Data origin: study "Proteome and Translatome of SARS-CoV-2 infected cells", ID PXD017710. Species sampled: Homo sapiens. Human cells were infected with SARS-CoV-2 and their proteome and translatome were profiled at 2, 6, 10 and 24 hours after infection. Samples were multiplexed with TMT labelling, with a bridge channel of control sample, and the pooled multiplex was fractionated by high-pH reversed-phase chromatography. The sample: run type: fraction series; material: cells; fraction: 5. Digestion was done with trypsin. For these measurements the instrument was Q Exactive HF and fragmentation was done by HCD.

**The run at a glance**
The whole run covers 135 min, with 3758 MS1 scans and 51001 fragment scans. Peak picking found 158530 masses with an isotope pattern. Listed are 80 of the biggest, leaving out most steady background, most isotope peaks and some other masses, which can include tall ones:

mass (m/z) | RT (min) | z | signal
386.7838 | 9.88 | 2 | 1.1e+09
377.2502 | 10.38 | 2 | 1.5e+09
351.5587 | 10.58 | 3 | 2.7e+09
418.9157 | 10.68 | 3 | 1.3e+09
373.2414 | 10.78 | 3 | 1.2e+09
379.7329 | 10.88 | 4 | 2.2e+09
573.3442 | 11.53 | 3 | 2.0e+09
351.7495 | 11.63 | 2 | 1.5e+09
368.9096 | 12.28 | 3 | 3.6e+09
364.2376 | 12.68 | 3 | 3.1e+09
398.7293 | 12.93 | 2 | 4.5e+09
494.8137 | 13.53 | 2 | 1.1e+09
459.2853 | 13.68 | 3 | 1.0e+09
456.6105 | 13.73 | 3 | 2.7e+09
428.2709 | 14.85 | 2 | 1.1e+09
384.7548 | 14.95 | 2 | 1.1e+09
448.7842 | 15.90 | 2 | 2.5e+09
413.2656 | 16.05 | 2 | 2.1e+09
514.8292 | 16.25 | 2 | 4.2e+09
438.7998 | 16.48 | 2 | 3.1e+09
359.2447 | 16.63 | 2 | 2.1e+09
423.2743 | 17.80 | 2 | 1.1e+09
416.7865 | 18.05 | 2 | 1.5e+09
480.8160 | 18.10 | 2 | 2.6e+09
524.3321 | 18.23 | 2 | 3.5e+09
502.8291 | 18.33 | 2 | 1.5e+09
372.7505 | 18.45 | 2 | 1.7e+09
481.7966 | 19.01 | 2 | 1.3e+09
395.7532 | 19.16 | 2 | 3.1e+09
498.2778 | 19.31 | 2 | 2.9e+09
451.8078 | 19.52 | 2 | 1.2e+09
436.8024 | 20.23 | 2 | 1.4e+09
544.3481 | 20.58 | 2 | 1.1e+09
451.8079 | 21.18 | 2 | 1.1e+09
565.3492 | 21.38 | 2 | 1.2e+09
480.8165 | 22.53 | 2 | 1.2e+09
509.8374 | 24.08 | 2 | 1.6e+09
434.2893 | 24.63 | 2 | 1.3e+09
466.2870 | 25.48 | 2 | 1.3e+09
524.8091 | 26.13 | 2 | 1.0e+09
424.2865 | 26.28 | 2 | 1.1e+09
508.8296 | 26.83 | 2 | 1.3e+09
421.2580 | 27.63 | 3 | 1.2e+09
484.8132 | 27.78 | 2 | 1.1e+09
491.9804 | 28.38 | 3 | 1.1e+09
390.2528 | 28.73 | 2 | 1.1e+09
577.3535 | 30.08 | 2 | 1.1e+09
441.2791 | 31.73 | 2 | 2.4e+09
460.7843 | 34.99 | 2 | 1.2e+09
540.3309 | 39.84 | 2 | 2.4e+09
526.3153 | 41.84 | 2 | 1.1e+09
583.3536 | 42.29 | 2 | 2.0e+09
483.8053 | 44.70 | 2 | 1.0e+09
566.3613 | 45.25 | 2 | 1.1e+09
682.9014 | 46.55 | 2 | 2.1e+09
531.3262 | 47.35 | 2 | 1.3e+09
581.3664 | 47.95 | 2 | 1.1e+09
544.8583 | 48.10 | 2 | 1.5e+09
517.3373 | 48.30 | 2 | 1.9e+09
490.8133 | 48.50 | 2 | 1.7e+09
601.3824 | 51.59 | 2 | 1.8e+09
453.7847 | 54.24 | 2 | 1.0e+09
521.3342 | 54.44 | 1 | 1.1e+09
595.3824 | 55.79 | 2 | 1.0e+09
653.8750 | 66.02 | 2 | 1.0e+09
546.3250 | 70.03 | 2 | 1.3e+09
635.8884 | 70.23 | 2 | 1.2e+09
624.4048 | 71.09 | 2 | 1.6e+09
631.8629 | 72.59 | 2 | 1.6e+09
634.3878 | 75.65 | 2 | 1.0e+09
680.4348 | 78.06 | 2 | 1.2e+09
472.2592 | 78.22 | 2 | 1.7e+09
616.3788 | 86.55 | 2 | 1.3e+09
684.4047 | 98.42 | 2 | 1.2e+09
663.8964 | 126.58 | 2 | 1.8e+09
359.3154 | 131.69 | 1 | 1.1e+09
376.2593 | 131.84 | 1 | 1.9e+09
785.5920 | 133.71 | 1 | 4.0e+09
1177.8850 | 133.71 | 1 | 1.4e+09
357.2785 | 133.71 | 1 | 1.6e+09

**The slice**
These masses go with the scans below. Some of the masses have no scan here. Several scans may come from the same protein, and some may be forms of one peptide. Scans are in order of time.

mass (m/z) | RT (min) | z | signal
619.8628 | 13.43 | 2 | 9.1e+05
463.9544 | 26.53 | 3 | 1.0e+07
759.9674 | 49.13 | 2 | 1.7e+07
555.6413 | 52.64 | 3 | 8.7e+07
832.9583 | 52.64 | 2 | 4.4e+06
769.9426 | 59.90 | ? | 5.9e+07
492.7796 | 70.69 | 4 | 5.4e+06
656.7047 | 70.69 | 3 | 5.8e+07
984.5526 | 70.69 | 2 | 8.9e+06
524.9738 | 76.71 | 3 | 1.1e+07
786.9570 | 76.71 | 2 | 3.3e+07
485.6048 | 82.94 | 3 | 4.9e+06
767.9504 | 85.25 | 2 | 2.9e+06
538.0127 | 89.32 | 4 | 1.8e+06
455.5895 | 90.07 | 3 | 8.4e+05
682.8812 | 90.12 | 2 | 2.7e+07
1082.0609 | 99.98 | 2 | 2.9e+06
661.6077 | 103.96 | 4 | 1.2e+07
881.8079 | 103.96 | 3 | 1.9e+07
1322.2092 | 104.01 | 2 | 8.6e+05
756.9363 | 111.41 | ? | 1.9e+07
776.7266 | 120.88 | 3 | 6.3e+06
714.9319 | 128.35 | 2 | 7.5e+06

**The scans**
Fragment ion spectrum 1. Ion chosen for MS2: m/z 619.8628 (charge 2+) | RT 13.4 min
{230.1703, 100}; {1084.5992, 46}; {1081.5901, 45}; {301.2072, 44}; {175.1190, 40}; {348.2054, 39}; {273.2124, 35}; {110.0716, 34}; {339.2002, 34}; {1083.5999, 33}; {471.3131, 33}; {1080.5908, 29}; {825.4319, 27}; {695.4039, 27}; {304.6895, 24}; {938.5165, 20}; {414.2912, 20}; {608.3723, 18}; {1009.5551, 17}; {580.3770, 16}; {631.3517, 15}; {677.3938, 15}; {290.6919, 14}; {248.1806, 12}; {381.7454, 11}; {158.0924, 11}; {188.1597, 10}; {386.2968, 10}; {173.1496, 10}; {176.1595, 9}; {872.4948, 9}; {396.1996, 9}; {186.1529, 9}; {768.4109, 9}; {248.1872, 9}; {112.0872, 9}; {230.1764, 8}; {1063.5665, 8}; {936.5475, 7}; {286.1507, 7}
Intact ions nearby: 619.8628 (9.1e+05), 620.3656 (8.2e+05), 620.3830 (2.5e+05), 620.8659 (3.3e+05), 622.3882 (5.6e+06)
Best match: [+229.1629]-ALGHSIQQR, 0.99
Source protein: Mitochondrial potassium channel (CCDC51, Q96ER9)
Fragment ions: tag ion (230.1703), b1 (301.2072), y1 (175.1190), b5(2+) (348.2054), a1 (273.2124), Imm-H (110.0716), b5-H2O(2+) (339.2002), b3 (471.3131), y7 (825.4319), b5 (695.4039), b4(2+) (304.6895), y8 (938.5165), b2 (414.2912), b4 (608.3723), a4 (580.3770), y5 (631.3517), b5-H2O (677.3938), y1-NH3 (158.0924), a2 (386.2968), y6 (768.4109), Imm-R-NH3 (112.0872), b7 (936.5475), y2-NH3 (286.1507)

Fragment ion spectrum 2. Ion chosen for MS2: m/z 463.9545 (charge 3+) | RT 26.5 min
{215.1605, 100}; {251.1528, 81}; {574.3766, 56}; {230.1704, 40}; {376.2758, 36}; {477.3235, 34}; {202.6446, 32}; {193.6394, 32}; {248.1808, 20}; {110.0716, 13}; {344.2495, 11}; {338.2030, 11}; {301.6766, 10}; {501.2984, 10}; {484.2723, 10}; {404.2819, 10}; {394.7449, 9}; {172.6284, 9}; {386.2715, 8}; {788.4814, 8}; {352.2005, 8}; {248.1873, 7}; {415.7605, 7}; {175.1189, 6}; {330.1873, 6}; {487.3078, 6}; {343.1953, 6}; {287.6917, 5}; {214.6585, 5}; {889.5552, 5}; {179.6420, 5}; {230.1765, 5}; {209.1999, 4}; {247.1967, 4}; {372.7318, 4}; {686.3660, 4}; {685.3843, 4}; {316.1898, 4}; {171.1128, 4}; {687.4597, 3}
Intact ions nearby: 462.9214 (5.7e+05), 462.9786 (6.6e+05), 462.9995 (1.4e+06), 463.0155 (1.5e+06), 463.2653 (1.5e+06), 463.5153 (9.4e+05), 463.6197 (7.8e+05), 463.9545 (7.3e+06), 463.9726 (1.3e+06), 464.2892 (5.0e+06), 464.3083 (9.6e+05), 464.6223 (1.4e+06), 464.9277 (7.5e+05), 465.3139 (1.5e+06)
Best match: not identified

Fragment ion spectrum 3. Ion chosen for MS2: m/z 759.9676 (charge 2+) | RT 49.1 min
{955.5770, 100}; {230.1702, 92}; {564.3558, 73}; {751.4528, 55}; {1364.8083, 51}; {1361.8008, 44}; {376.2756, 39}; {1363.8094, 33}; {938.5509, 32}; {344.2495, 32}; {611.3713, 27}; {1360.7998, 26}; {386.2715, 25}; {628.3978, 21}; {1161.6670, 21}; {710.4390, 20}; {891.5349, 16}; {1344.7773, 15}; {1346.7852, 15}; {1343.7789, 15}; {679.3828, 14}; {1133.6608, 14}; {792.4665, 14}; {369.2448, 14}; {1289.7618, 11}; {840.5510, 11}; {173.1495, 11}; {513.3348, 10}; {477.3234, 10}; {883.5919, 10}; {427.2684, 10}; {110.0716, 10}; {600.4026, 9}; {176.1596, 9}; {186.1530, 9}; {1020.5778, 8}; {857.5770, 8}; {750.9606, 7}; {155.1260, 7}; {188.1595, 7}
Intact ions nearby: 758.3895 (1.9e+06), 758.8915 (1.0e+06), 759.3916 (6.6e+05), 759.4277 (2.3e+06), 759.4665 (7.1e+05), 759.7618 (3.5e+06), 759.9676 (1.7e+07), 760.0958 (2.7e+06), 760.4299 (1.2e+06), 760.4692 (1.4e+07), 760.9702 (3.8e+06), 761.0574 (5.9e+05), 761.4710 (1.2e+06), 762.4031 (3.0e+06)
Best match: [+229.1629]-RLEVLDSTK[+229.1629], 0.99
Source protein: Putative cytochrome b-c1 complex subunit Rieske-like protein 1 (UQCRFS1P1, P0C7P4) (or a close relative)
Fragment ions: b6 (955.5770), tag ion (230.1702), y3 (564.3558), parent-NH3(2+) (751.4528), y1 (376.2756), b6-NH3 (938.5509), b3-NH3 (611.3713), b1 (386.2715), b3 (628.3978), b4-NH3 (710.4390), y6 (891.5349), y4 (679.3828), y8 (1133.6608), y5 (792.4665), b5 (840.5510), y2 (477.3234), a3 (600.4026), y7 (1020.5778), parent-H2O(2+) (750.9606)

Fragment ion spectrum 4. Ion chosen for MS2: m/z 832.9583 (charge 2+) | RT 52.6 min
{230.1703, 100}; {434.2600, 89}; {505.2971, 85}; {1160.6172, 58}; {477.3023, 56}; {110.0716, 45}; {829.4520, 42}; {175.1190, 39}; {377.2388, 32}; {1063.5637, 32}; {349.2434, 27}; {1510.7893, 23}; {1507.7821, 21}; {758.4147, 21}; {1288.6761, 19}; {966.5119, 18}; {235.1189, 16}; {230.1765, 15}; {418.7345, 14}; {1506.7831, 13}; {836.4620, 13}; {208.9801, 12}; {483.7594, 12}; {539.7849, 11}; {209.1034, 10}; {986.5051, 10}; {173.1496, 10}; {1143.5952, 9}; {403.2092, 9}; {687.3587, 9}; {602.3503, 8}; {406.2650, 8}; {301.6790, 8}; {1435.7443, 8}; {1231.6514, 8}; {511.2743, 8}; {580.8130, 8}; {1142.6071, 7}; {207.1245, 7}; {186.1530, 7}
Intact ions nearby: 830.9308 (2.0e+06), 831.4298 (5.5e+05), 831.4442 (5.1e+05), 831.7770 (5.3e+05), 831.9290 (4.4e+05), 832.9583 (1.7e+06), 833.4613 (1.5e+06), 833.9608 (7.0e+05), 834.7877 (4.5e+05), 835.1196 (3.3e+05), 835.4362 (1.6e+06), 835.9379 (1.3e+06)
Best match: [+229.1629]-FGAPPHAGGGIGLER, 0.99
Source protein: Aspartate--tRNA ligase, cytoplasmic (DARS1, P14868)
Fragment ions: tag ion (230.1703), b2 (434.2600), b3 (505.2971), y12 (1160.6172), a3 (477.3023), Imm-H (110.0716), y9 (829.4520), y1 (175.1190), b1 (377.2388), y11 (1063.5637), a1 (349.2434), y8 (758.4147), y14 (1288.6761), y10 (966.5119), internal PH (235.1189), b6 (836.4620), y10(2+) (483.7594), b10(2+) (539.7849), internal HA (209.1034), y12-NH3 (1143.5952), internal APPH (403.2092), b4 (602.3503), a2 (406.2650), y13 (1231.6514), b9(2+) (511.2743), y12(2+) (580.8130), y12-H2O (1142.6071), internal PH-CO (207.1245)

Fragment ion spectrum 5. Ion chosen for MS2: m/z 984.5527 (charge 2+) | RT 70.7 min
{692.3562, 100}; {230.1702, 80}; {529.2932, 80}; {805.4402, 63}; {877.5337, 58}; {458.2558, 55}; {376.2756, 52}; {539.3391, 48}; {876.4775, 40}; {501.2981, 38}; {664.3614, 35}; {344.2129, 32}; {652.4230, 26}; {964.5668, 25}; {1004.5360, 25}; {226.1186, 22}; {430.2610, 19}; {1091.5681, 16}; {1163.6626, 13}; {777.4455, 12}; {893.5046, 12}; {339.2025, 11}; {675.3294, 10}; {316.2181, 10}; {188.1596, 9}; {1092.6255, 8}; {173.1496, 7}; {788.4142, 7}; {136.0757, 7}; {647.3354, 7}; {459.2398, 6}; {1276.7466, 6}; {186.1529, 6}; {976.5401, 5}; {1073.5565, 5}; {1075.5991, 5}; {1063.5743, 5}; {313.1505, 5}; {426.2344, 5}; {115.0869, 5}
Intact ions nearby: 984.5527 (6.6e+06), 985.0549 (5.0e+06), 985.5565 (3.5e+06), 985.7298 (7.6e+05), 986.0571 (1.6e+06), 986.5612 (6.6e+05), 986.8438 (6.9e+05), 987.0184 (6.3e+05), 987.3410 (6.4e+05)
Best match: [+229.1629]-NNAYLAQSPQLYK[+229.1629], 0.99
Source protein: Aspartate--tRNA ligase, cytoplasmic (DARS1, P14868)
Fragment ions: b4 (692.3562), tag ion (230.1702), b3 (529.2932), b5 (805.4402), y5 (877.5337), b2 (458.2558), y1 (376.2756), y2 (539.3391), b6 (876.4775), a3 (501.2981), a4 (664.3614), b1 (344.2129), y3 (652.4230), y6 (964.5668), b7 (1004.5360), internal PQ (226.1186), a2 (430.2610), b8 (1091.5681), y8 (1163.6626), a5 (777.4455), internal PQL (339.2025), b4-NH3 (675.3294), a1 (316.2181), y7 (1092.6255), b5-NH3 (788.4142), Imm-Y (136.0757), y9 (1276.7466), a7 (976.5401), b8-H2O (1073.5565), y7-NH3 (1075.5991), a8 (1063.5743), internal QSP (313.1505), internal SPQL (426.2344)

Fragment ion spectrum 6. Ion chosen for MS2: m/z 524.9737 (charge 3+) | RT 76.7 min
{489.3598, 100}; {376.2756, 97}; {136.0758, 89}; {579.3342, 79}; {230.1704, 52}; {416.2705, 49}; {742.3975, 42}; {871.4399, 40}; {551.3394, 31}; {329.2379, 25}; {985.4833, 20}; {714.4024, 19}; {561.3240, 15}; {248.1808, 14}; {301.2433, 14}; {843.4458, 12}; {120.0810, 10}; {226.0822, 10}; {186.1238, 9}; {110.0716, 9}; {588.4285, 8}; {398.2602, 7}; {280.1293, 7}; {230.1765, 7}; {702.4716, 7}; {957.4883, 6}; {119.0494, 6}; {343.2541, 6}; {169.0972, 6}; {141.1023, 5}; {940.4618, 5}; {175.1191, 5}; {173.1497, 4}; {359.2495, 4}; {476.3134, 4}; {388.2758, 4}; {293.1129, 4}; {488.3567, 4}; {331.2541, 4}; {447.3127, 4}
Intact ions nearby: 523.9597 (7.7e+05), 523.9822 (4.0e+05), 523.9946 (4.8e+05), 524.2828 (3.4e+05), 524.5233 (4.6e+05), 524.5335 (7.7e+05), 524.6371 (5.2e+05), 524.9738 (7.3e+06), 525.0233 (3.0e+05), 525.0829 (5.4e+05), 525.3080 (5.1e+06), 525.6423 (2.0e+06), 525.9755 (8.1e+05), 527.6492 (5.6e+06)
Best match: [+229.1629]-VSYYENVIK[+229.1629], 0.99
Source protein: Tyrosine--tRNA ligase, cytoplasmic (YARS1, P54577)
Fragment ions: y2 (489.3598), y1 (376.2756), Imm-Y (136.0758), b3 (579.3342), tag ion (230.1704), b2 (416.2705), b4 (742.3975), b5 (871.4399), a3 (551.3394), b1 (329.2379), b6 (985.4833), a4 (714.4024), b3-H2O (561.3240), a1 (301.2433), a5 (843.4458), y3 (588.4285), b2-H2O (398.2602), y4 (702.4716), a6 (957.4883), y1-NH3 (359.2495), a2 (388.2758), internal YE (293.1129)

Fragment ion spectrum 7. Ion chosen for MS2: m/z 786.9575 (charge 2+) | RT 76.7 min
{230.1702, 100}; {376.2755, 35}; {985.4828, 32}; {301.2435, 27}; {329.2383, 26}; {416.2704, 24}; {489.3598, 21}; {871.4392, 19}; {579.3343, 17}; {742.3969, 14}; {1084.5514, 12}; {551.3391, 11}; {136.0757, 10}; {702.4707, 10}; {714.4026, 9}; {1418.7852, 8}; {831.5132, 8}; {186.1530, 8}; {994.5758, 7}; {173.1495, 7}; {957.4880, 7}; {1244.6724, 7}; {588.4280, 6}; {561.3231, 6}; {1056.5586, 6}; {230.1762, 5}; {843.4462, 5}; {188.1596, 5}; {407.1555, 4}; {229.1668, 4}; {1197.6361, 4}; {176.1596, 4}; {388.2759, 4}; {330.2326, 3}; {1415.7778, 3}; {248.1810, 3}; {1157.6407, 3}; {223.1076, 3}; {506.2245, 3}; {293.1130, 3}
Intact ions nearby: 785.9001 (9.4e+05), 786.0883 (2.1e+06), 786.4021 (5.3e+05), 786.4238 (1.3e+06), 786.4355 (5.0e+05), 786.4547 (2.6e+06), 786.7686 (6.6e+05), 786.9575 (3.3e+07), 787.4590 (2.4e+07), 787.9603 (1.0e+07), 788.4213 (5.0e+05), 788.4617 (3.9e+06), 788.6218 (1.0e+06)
The same neutral mass as scan 6, in a different charge state and at about the same time. Recurring here: that scan's b3, b4, b5, b6, y1, y2, y3 and y4.
Best match: [+229.1629]-VSYYENVIK[+229.1629], 0.99
Source protein: Tyrosine--tRNA ligase, cytoplasmic (YARS1, P54577)
Fragment ions: tag ion (230.1702), y1 (376.2755), b6 (985.4828), a1 (301.2435), b1 (329.2383), b2 (416.2704), y2 (489.3598), b5 (871.4392), b3 (579.3343), b4 (742.3969), b7 (1084.5514), a3 (551.3391), Imm-Y (136.0757), y4 (702.4707), a4 (714.4026), y5 (831.5132), y6 (994.5758), a6 (957.4880), y8 (1244.6724), y3 (588.4280), b3-H2O (561.3231), a7 (1056.5586), a5 (843.4462), internal YEN (407.1555), b8 (1197.6361), a2 (388.2759), y7 (1157.6407), internal YENV (506.2245), internal YE (293.1130)

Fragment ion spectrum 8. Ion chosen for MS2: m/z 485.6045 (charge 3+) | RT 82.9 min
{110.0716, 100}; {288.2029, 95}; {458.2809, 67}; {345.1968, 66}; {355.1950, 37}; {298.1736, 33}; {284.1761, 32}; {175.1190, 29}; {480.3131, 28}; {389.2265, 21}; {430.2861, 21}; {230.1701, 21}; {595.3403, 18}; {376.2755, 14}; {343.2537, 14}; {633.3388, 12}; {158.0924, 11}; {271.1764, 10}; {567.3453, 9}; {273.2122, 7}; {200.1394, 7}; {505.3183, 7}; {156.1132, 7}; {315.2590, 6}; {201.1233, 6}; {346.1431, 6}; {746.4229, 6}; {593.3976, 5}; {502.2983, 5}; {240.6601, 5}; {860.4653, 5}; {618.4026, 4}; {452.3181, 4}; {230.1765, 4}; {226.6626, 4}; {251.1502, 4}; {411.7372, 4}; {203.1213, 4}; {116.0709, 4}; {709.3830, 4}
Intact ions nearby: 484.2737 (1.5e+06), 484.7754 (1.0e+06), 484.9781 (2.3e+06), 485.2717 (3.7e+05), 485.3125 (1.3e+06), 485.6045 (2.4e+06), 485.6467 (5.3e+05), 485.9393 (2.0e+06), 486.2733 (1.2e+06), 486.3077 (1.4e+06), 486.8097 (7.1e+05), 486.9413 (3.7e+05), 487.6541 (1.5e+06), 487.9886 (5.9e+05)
Best match: [+229.1629]-DLHNLMVDLR, 0.99
Source protein: Mitochondrial potassium channel (CCDC51, Q96ER9)
Fragment ions: Imm-H (110.0716), y2 (288.2029), b2 (458.2809), b1 (345.1968), b4(2+) (355.1950), b3(2+) (298.1736), y1 (175.1190), a2 (430.2861), tag ion (230.1701), b3 (595.3403), y5 (633.3388), y1-NH3 (158.0924), y2-NH3 (271.1764), a3 (567.3453), internal MVD (346.1431), y6 (746.4229), y4 (502.2983), y7 (860.4653), internal LH (251.1502), b5(2+) (411.7372), b4 (709.3830)

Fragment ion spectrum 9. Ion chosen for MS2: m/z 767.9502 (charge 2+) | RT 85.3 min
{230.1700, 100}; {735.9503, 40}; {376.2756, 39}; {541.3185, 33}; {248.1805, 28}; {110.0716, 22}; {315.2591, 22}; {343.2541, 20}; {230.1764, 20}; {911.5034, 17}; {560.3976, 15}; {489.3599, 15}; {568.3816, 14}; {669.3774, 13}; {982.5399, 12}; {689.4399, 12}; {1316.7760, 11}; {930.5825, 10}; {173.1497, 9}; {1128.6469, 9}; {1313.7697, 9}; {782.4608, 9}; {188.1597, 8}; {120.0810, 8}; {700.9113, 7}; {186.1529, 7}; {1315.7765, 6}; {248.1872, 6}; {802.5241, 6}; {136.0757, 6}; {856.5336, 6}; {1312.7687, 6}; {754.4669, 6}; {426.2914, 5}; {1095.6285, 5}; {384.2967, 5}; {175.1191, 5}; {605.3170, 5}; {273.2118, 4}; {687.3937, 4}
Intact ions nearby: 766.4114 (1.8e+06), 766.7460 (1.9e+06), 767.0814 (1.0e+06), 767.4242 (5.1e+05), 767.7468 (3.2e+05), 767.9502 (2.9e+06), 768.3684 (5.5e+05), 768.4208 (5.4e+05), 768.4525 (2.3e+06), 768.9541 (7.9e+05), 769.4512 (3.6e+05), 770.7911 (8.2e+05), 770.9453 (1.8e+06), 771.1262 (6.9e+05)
Best match: [+229.1629]-LM[+15.9949]DQLEALK[+229.1629], 0.99
Source protein: Vacuolar protein sorting-associated protein VTA1 homolog (VTA1, Q9NP79)
Fragment ions: tag ion (230.1700), parent-CH4SO(2+) (735.9503), y1 (376.2756), b3-CH4SO (541.3185), a1 (315.2591), b1 (343.2541), b6-CH4SO (911.5034), y3 (560.3976), y2 (489.3599), b4-CH4SO (669.3774), b7-CH4SO (982.5399), y4 (689.4399), y6 (930.5825), y8-CH4SO (1128.6469), b5-CH4SO (782.4608), y5 (802.5241), b2-CH4SO (426.2914), b8-CH4SO (1095.6285), b3 (605.3170)

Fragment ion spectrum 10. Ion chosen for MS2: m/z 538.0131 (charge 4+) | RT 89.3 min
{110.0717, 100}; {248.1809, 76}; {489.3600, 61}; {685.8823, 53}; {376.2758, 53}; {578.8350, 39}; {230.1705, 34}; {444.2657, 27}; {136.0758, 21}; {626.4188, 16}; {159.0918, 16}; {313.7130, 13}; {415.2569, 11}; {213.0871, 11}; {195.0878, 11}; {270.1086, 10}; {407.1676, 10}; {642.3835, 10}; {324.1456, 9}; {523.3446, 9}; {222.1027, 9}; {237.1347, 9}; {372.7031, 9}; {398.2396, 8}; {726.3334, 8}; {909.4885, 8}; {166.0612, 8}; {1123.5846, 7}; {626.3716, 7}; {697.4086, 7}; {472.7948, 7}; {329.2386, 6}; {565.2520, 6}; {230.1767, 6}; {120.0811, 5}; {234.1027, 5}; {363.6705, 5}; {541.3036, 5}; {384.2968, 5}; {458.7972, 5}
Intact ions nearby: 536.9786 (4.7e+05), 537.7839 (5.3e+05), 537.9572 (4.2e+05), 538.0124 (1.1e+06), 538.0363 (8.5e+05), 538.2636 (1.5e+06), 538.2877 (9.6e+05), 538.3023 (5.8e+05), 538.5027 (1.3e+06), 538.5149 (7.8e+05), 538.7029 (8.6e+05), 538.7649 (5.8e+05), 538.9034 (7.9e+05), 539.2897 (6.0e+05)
Best match: no confident match

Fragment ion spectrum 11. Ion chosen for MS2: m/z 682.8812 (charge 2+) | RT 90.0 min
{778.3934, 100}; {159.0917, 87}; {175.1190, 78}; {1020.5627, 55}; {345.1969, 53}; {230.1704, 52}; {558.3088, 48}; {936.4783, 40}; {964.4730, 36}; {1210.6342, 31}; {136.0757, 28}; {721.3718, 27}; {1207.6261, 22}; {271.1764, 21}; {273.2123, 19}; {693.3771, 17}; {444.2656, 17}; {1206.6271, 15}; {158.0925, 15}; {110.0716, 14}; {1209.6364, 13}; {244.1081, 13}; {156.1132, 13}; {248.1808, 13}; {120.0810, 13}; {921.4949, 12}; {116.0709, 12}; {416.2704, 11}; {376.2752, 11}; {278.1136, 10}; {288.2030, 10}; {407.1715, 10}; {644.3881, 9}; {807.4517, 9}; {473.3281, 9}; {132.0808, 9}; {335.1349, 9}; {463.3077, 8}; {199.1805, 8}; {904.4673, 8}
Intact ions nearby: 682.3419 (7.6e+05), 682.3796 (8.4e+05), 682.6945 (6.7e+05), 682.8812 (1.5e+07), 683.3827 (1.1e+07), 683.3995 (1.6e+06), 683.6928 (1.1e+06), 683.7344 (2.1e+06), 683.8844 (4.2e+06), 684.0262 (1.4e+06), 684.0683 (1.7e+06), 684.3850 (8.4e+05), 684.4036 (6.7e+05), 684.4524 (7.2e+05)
Best match: [+229.1629]-DVNYGWIIR, 0.99
Source protein: Cytochrome b (MT-CYB, P00156)
Fragment ions: b5 (778.3934), Imm-W (159.0917), y1 (175.1190), y8 (1020.5627), b1 (345.1969), tag ion (230.1704), b3 (558.3088), a6 (936.4783), b6 (964.4730), Imm-Y (136.0757), b4 (721.3718), y2-NH3 (271.1764), a4 (693.3771), b2 (444.2656), y1-NH3 (158.0925), internal GW (244.1081), y7 (921.4949), a2 (416.2704), internal NY (278.1136), y2 (288.2030), internal YGW (407.1715), y5 (644.3881), y6 (807.4517), internal NYG (335.1349), y7-NH3 (904.4673)

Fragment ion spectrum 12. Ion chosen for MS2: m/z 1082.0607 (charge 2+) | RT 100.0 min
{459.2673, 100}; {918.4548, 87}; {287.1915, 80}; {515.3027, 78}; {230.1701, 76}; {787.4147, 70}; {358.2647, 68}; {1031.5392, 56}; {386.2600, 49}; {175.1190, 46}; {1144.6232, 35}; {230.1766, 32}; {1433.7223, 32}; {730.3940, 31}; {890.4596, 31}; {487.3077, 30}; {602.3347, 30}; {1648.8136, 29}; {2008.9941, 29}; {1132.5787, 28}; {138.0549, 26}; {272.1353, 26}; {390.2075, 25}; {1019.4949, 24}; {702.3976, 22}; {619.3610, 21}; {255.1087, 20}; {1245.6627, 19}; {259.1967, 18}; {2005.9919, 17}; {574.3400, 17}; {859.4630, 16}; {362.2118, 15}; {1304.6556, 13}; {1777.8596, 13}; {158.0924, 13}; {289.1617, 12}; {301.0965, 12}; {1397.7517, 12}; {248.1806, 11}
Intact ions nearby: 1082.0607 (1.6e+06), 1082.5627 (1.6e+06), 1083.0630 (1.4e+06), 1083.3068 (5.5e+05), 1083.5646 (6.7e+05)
Best match: [+229.1629]-GVESQGMLLC[+57.0215]ASIEGINR, 0.99
Source protein: Tyrosine--tRNA ligase, cytoplasmic (YARS1, P54577)
Fragment ions: y4 (459.2673), b7 (918.4548), b1 (287.1915), b3 (515.3027), tag ion (230.1701), b6 (787.4147), a2 (358.2647), b8 (1031.5392), b2 (386.2600), y1 (175.1190), b9 (1144.6232), y13 (1433.7223), b5 (730.3940), a7 (890.4596), a3 (487.3077), b4 (602.3347), y15 (1648.8136), y10 (1132.5787), y2-NH3 (272.1353), y9 (1019.4949), a5 (702.3976), y11 (1245.6627), a1 (259.1967), a4 (574.3400), y8 (859.4630), b10 (1304.6556), y16 (1777.8596), y1-NH3 (158.0924), y2 (289.1617)

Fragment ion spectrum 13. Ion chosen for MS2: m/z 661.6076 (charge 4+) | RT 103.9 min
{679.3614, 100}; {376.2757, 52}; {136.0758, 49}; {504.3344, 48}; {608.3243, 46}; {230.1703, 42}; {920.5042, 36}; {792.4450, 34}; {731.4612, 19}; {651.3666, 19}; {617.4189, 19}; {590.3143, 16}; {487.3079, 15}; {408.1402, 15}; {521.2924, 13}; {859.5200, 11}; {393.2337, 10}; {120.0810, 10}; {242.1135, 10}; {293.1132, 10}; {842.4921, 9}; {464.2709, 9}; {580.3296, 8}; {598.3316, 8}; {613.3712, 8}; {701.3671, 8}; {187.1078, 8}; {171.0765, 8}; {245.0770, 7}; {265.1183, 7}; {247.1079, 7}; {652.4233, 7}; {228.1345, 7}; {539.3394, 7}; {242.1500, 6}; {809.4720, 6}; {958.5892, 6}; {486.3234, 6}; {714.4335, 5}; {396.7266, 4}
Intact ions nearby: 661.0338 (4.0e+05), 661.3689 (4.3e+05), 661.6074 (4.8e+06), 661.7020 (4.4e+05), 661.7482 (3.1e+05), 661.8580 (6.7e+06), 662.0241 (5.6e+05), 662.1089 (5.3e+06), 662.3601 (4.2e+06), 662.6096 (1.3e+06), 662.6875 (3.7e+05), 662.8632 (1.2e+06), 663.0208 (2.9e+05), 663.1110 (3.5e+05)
Best match: [+229.1629]-YAGSALQYEDVSTAVQNLQK[+229.1629], 0.99
Source protein: Vacuolar protein sorting-associated protein VTA1 homolog (VTA1, Q9NP79)
Fragment ions: b5 (679.3614), y1 (376.2757), Imm-Y (136.0758), y2 (504.3344), b4 (608.3243), tag ion (230.1703), b7 (920.5042), b6 (792.4450), y4 (731.4612), a5 (651.3666), y3 (617.4189), b4-H2O (590.3143), y2-NH3 (487.3079), internal YED (408.1402), b3 (521.2924), y5 (859.5200), b1 (393.2337), internal YE (293.1132), y5-NH3 (842.4921), b2 (464.2709), a4 (580.3296), internal VS (187.1078), internal ED (245.0770), internal YE-CO (265.1183), internal VQ (228.1345), internal LQ (242.1500), y6 (958.5892), y2-H2O (486.3234), y4-NH3 (714.4335)

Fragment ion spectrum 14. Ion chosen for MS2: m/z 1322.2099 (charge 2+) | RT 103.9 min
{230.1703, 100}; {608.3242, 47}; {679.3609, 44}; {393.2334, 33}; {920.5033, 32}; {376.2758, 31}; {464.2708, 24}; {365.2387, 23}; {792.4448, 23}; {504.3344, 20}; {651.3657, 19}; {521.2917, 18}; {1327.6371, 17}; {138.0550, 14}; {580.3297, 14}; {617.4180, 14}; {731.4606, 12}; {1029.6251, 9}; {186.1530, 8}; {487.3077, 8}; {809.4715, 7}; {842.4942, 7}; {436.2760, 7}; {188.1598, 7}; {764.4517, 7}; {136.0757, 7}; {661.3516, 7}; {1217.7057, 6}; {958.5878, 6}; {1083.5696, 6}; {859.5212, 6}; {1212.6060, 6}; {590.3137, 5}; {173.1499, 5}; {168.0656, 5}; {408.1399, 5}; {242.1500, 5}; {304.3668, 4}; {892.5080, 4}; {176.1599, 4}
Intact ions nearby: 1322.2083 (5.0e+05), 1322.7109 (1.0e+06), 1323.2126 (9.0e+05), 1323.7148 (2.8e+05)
Same neutral mass as scan 13, at another charge and at about the same time. Recurring here: scan 13's b6, b7, y1, y2, y3, y4, y5 and y6.
Best match: [+229.1629]-YAGSALQYEDVSTAVQNLQK[+229.1629], 0.99
Source protein: Vacuolar protein sorting-associated protein VTA1 homolog (VTA1, Q9NP79)
Fragment ions: tag ion (230.1703), b4 (608.3242), b5 (679.3609), b1 (393.2334), b7 (920.5033), y1 (376.2758), b2 (464.2708), a1 (365.2387), b6 (792.4448), y2 (504.3344), a5 (651.3657), b3 (521.2917), b10 (1327.6371), a4 (580.3297), y3 (617.4180), y4 (731.4606), y7 (1029.6251), y2-NH3 (487.3077), y5-NH3 (842.4942), a2 (436.2760), a6 (764.4517), Imm-Y (136.0757), b5-H2O (661.3516), y9 (1217.7057), y6 (958.5878), b8 (1083.5696), y5 (859.5212), b9 (1212.6060), b4-H2O (590.3137), internal YED (408.1399), internal LQ (242.1500), a7 (892.5080)

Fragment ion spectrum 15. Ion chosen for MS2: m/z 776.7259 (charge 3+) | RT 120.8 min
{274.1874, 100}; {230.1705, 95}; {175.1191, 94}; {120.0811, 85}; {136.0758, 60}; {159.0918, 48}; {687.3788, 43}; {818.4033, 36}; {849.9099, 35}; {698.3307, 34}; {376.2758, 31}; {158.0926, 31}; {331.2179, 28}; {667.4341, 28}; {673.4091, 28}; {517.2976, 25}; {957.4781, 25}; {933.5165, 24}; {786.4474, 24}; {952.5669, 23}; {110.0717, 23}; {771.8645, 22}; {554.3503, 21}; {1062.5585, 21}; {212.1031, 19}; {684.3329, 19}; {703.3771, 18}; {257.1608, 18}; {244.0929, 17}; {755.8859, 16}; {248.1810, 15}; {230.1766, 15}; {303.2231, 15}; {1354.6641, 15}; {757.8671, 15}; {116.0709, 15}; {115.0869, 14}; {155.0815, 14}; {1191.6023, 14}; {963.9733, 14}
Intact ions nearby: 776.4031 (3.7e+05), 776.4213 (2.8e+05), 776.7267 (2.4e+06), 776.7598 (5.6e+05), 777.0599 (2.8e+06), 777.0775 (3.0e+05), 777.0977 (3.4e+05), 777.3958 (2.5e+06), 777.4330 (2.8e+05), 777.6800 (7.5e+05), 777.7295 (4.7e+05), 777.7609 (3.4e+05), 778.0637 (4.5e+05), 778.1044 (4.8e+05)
Best match: [+229.1629]-TWWDRYEEFVGLNEVR, 0.99
Source protein: Mitochondrial potassium channel (CCDC51, Q96ER9)
Fragment ions: y2 (274.1874), tag ion (230.1705), y1 (175.1191), Imm-F (120.0811), Imm-Y (136.0758), Imm-W (159.0918), y6 (687.3788), b4 (818.4033), b11(2+) (849.9099), b8(2+) (698.3307), y1-NH3 (158.0926), b1 (331.2179), b2 (517.2976), b5-NH3 (957.4781), y8 (933.5165), y7 (786.4474), b9(2+) (771.8645), y9 (1062.5585), b3 (703.3771), y2-NH3 (257.1608), internal NE (244.0929), y12(2+) (755.8859), a1 (303.2231), y11 (1354.6641), y10 (1191.6023)

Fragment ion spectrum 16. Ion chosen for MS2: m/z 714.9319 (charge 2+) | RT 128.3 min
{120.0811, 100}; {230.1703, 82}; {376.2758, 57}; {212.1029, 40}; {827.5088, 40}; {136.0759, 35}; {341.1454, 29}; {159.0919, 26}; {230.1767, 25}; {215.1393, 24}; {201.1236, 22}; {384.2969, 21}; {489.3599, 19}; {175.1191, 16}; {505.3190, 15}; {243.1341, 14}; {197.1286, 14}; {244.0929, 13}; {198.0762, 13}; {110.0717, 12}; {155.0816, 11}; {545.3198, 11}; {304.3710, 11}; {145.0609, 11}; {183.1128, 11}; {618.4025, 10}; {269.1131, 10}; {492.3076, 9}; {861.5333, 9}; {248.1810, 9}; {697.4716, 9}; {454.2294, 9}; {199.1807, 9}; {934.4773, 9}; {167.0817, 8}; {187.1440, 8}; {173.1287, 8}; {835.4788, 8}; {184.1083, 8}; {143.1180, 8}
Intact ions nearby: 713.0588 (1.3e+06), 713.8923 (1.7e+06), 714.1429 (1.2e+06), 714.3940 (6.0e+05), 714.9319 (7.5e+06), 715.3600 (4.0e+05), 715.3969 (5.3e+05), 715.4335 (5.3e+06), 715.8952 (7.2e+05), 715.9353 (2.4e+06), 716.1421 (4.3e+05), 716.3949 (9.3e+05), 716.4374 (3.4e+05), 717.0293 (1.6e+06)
Best match: unknown

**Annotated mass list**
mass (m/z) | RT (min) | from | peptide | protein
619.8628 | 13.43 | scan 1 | [+229.1629]-ALGHSIQQR | CCDC51
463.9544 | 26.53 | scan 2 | not assigned | -
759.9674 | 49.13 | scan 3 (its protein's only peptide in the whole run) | [+229.1629]-RLEVLDSTK[+229.1629] | UQCRFS1P1 (or a close relative) (rests on one peptide)
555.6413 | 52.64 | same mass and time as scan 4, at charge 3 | [+229.1629]-FGAPPHAGGGIGLER | DARS1
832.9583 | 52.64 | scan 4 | [+229.1629]-FGAPPHAGGGIGLER | DARS1
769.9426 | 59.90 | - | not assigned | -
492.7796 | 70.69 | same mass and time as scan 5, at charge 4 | [+229.1629]-NNAYLAQSPQLYK[+229.1629] | DARS1
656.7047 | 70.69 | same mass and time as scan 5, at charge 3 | [+229.1629]-NNAYLAQSPQLYK[+229.1629] | DARS1
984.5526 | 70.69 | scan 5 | [+229.1629]-NNAYLAQSPQLYK[+229.1629] | DARS1
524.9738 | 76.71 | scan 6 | [+229.1629]-VSYYENVIK[+229.1629] | YARS1
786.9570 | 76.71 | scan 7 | [+229.1629]-VSYYENVIK[+229.1629] | YARS1
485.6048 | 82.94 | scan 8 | [+229.1629]-DLHNLMVDLR | CCDC51
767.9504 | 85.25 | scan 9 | [+229.1629]-LM[+15.9949]DQLEALK[+229.1629] | VTA1
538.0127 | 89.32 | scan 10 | not assigned | -
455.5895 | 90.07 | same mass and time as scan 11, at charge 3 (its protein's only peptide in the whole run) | [+229.1629]-DVNYGWIIR | MT-CYB (rests on one peptide)
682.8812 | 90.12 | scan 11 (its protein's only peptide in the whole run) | [+229.1629]-DVNYGWIIR | MT-CYB (rests on one peptide)
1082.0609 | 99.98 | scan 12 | [+229.1629]-GVESQGMLLC[+57.0215]ASIEGINR | YARS1
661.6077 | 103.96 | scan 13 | [+229.1629]-YAGSALQYEDVSTAVQNLQK[+229.1629] | VTA1
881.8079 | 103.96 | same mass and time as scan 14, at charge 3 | [+229.1629]-YAGSALQYEDVSTAVQNLQK[+229.1629] | VTA1
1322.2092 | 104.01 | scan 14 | [+229.1629]-YAGSALQYEDVSTAVQNLQK[+229.1629] | VTA1
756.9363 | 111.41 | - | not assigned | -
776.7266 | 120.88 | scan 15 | [+229.1629]-TWWDRYEEFVGLNEVR | CCDC51
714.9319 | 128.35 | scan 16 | not assigned | -

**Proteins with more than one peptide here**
- Scans 1, 8 and 15: 3 peptides of Mitochondrial potassium channel (CCDC51, Q96ER9). These scans cover residues 66-74, 81-96 and 261-270 of its 411 residues.
- Scans 4 and 5: 2 peptides of Aspartate--tRNA ligase, cytoplasmic (DARS1, P14868). These scans cover residues 242-254 and 461-475 of its 501 residues.
- Scans 6, 7 and 12: 2 peptides of Tyrosine--tRNA ligase, cytoplasmic (YARS1, P54577). These scans cover residues 94-102 and 433-450 of its 528 residues.
- Scans 9, 13 and 14: 2 peptides of Vacuolar protein sorting-associated protein VTA1 homolog (VTA1, Q9NP79). These scans cover residues 63-71 and 278-297 of its 307 residues.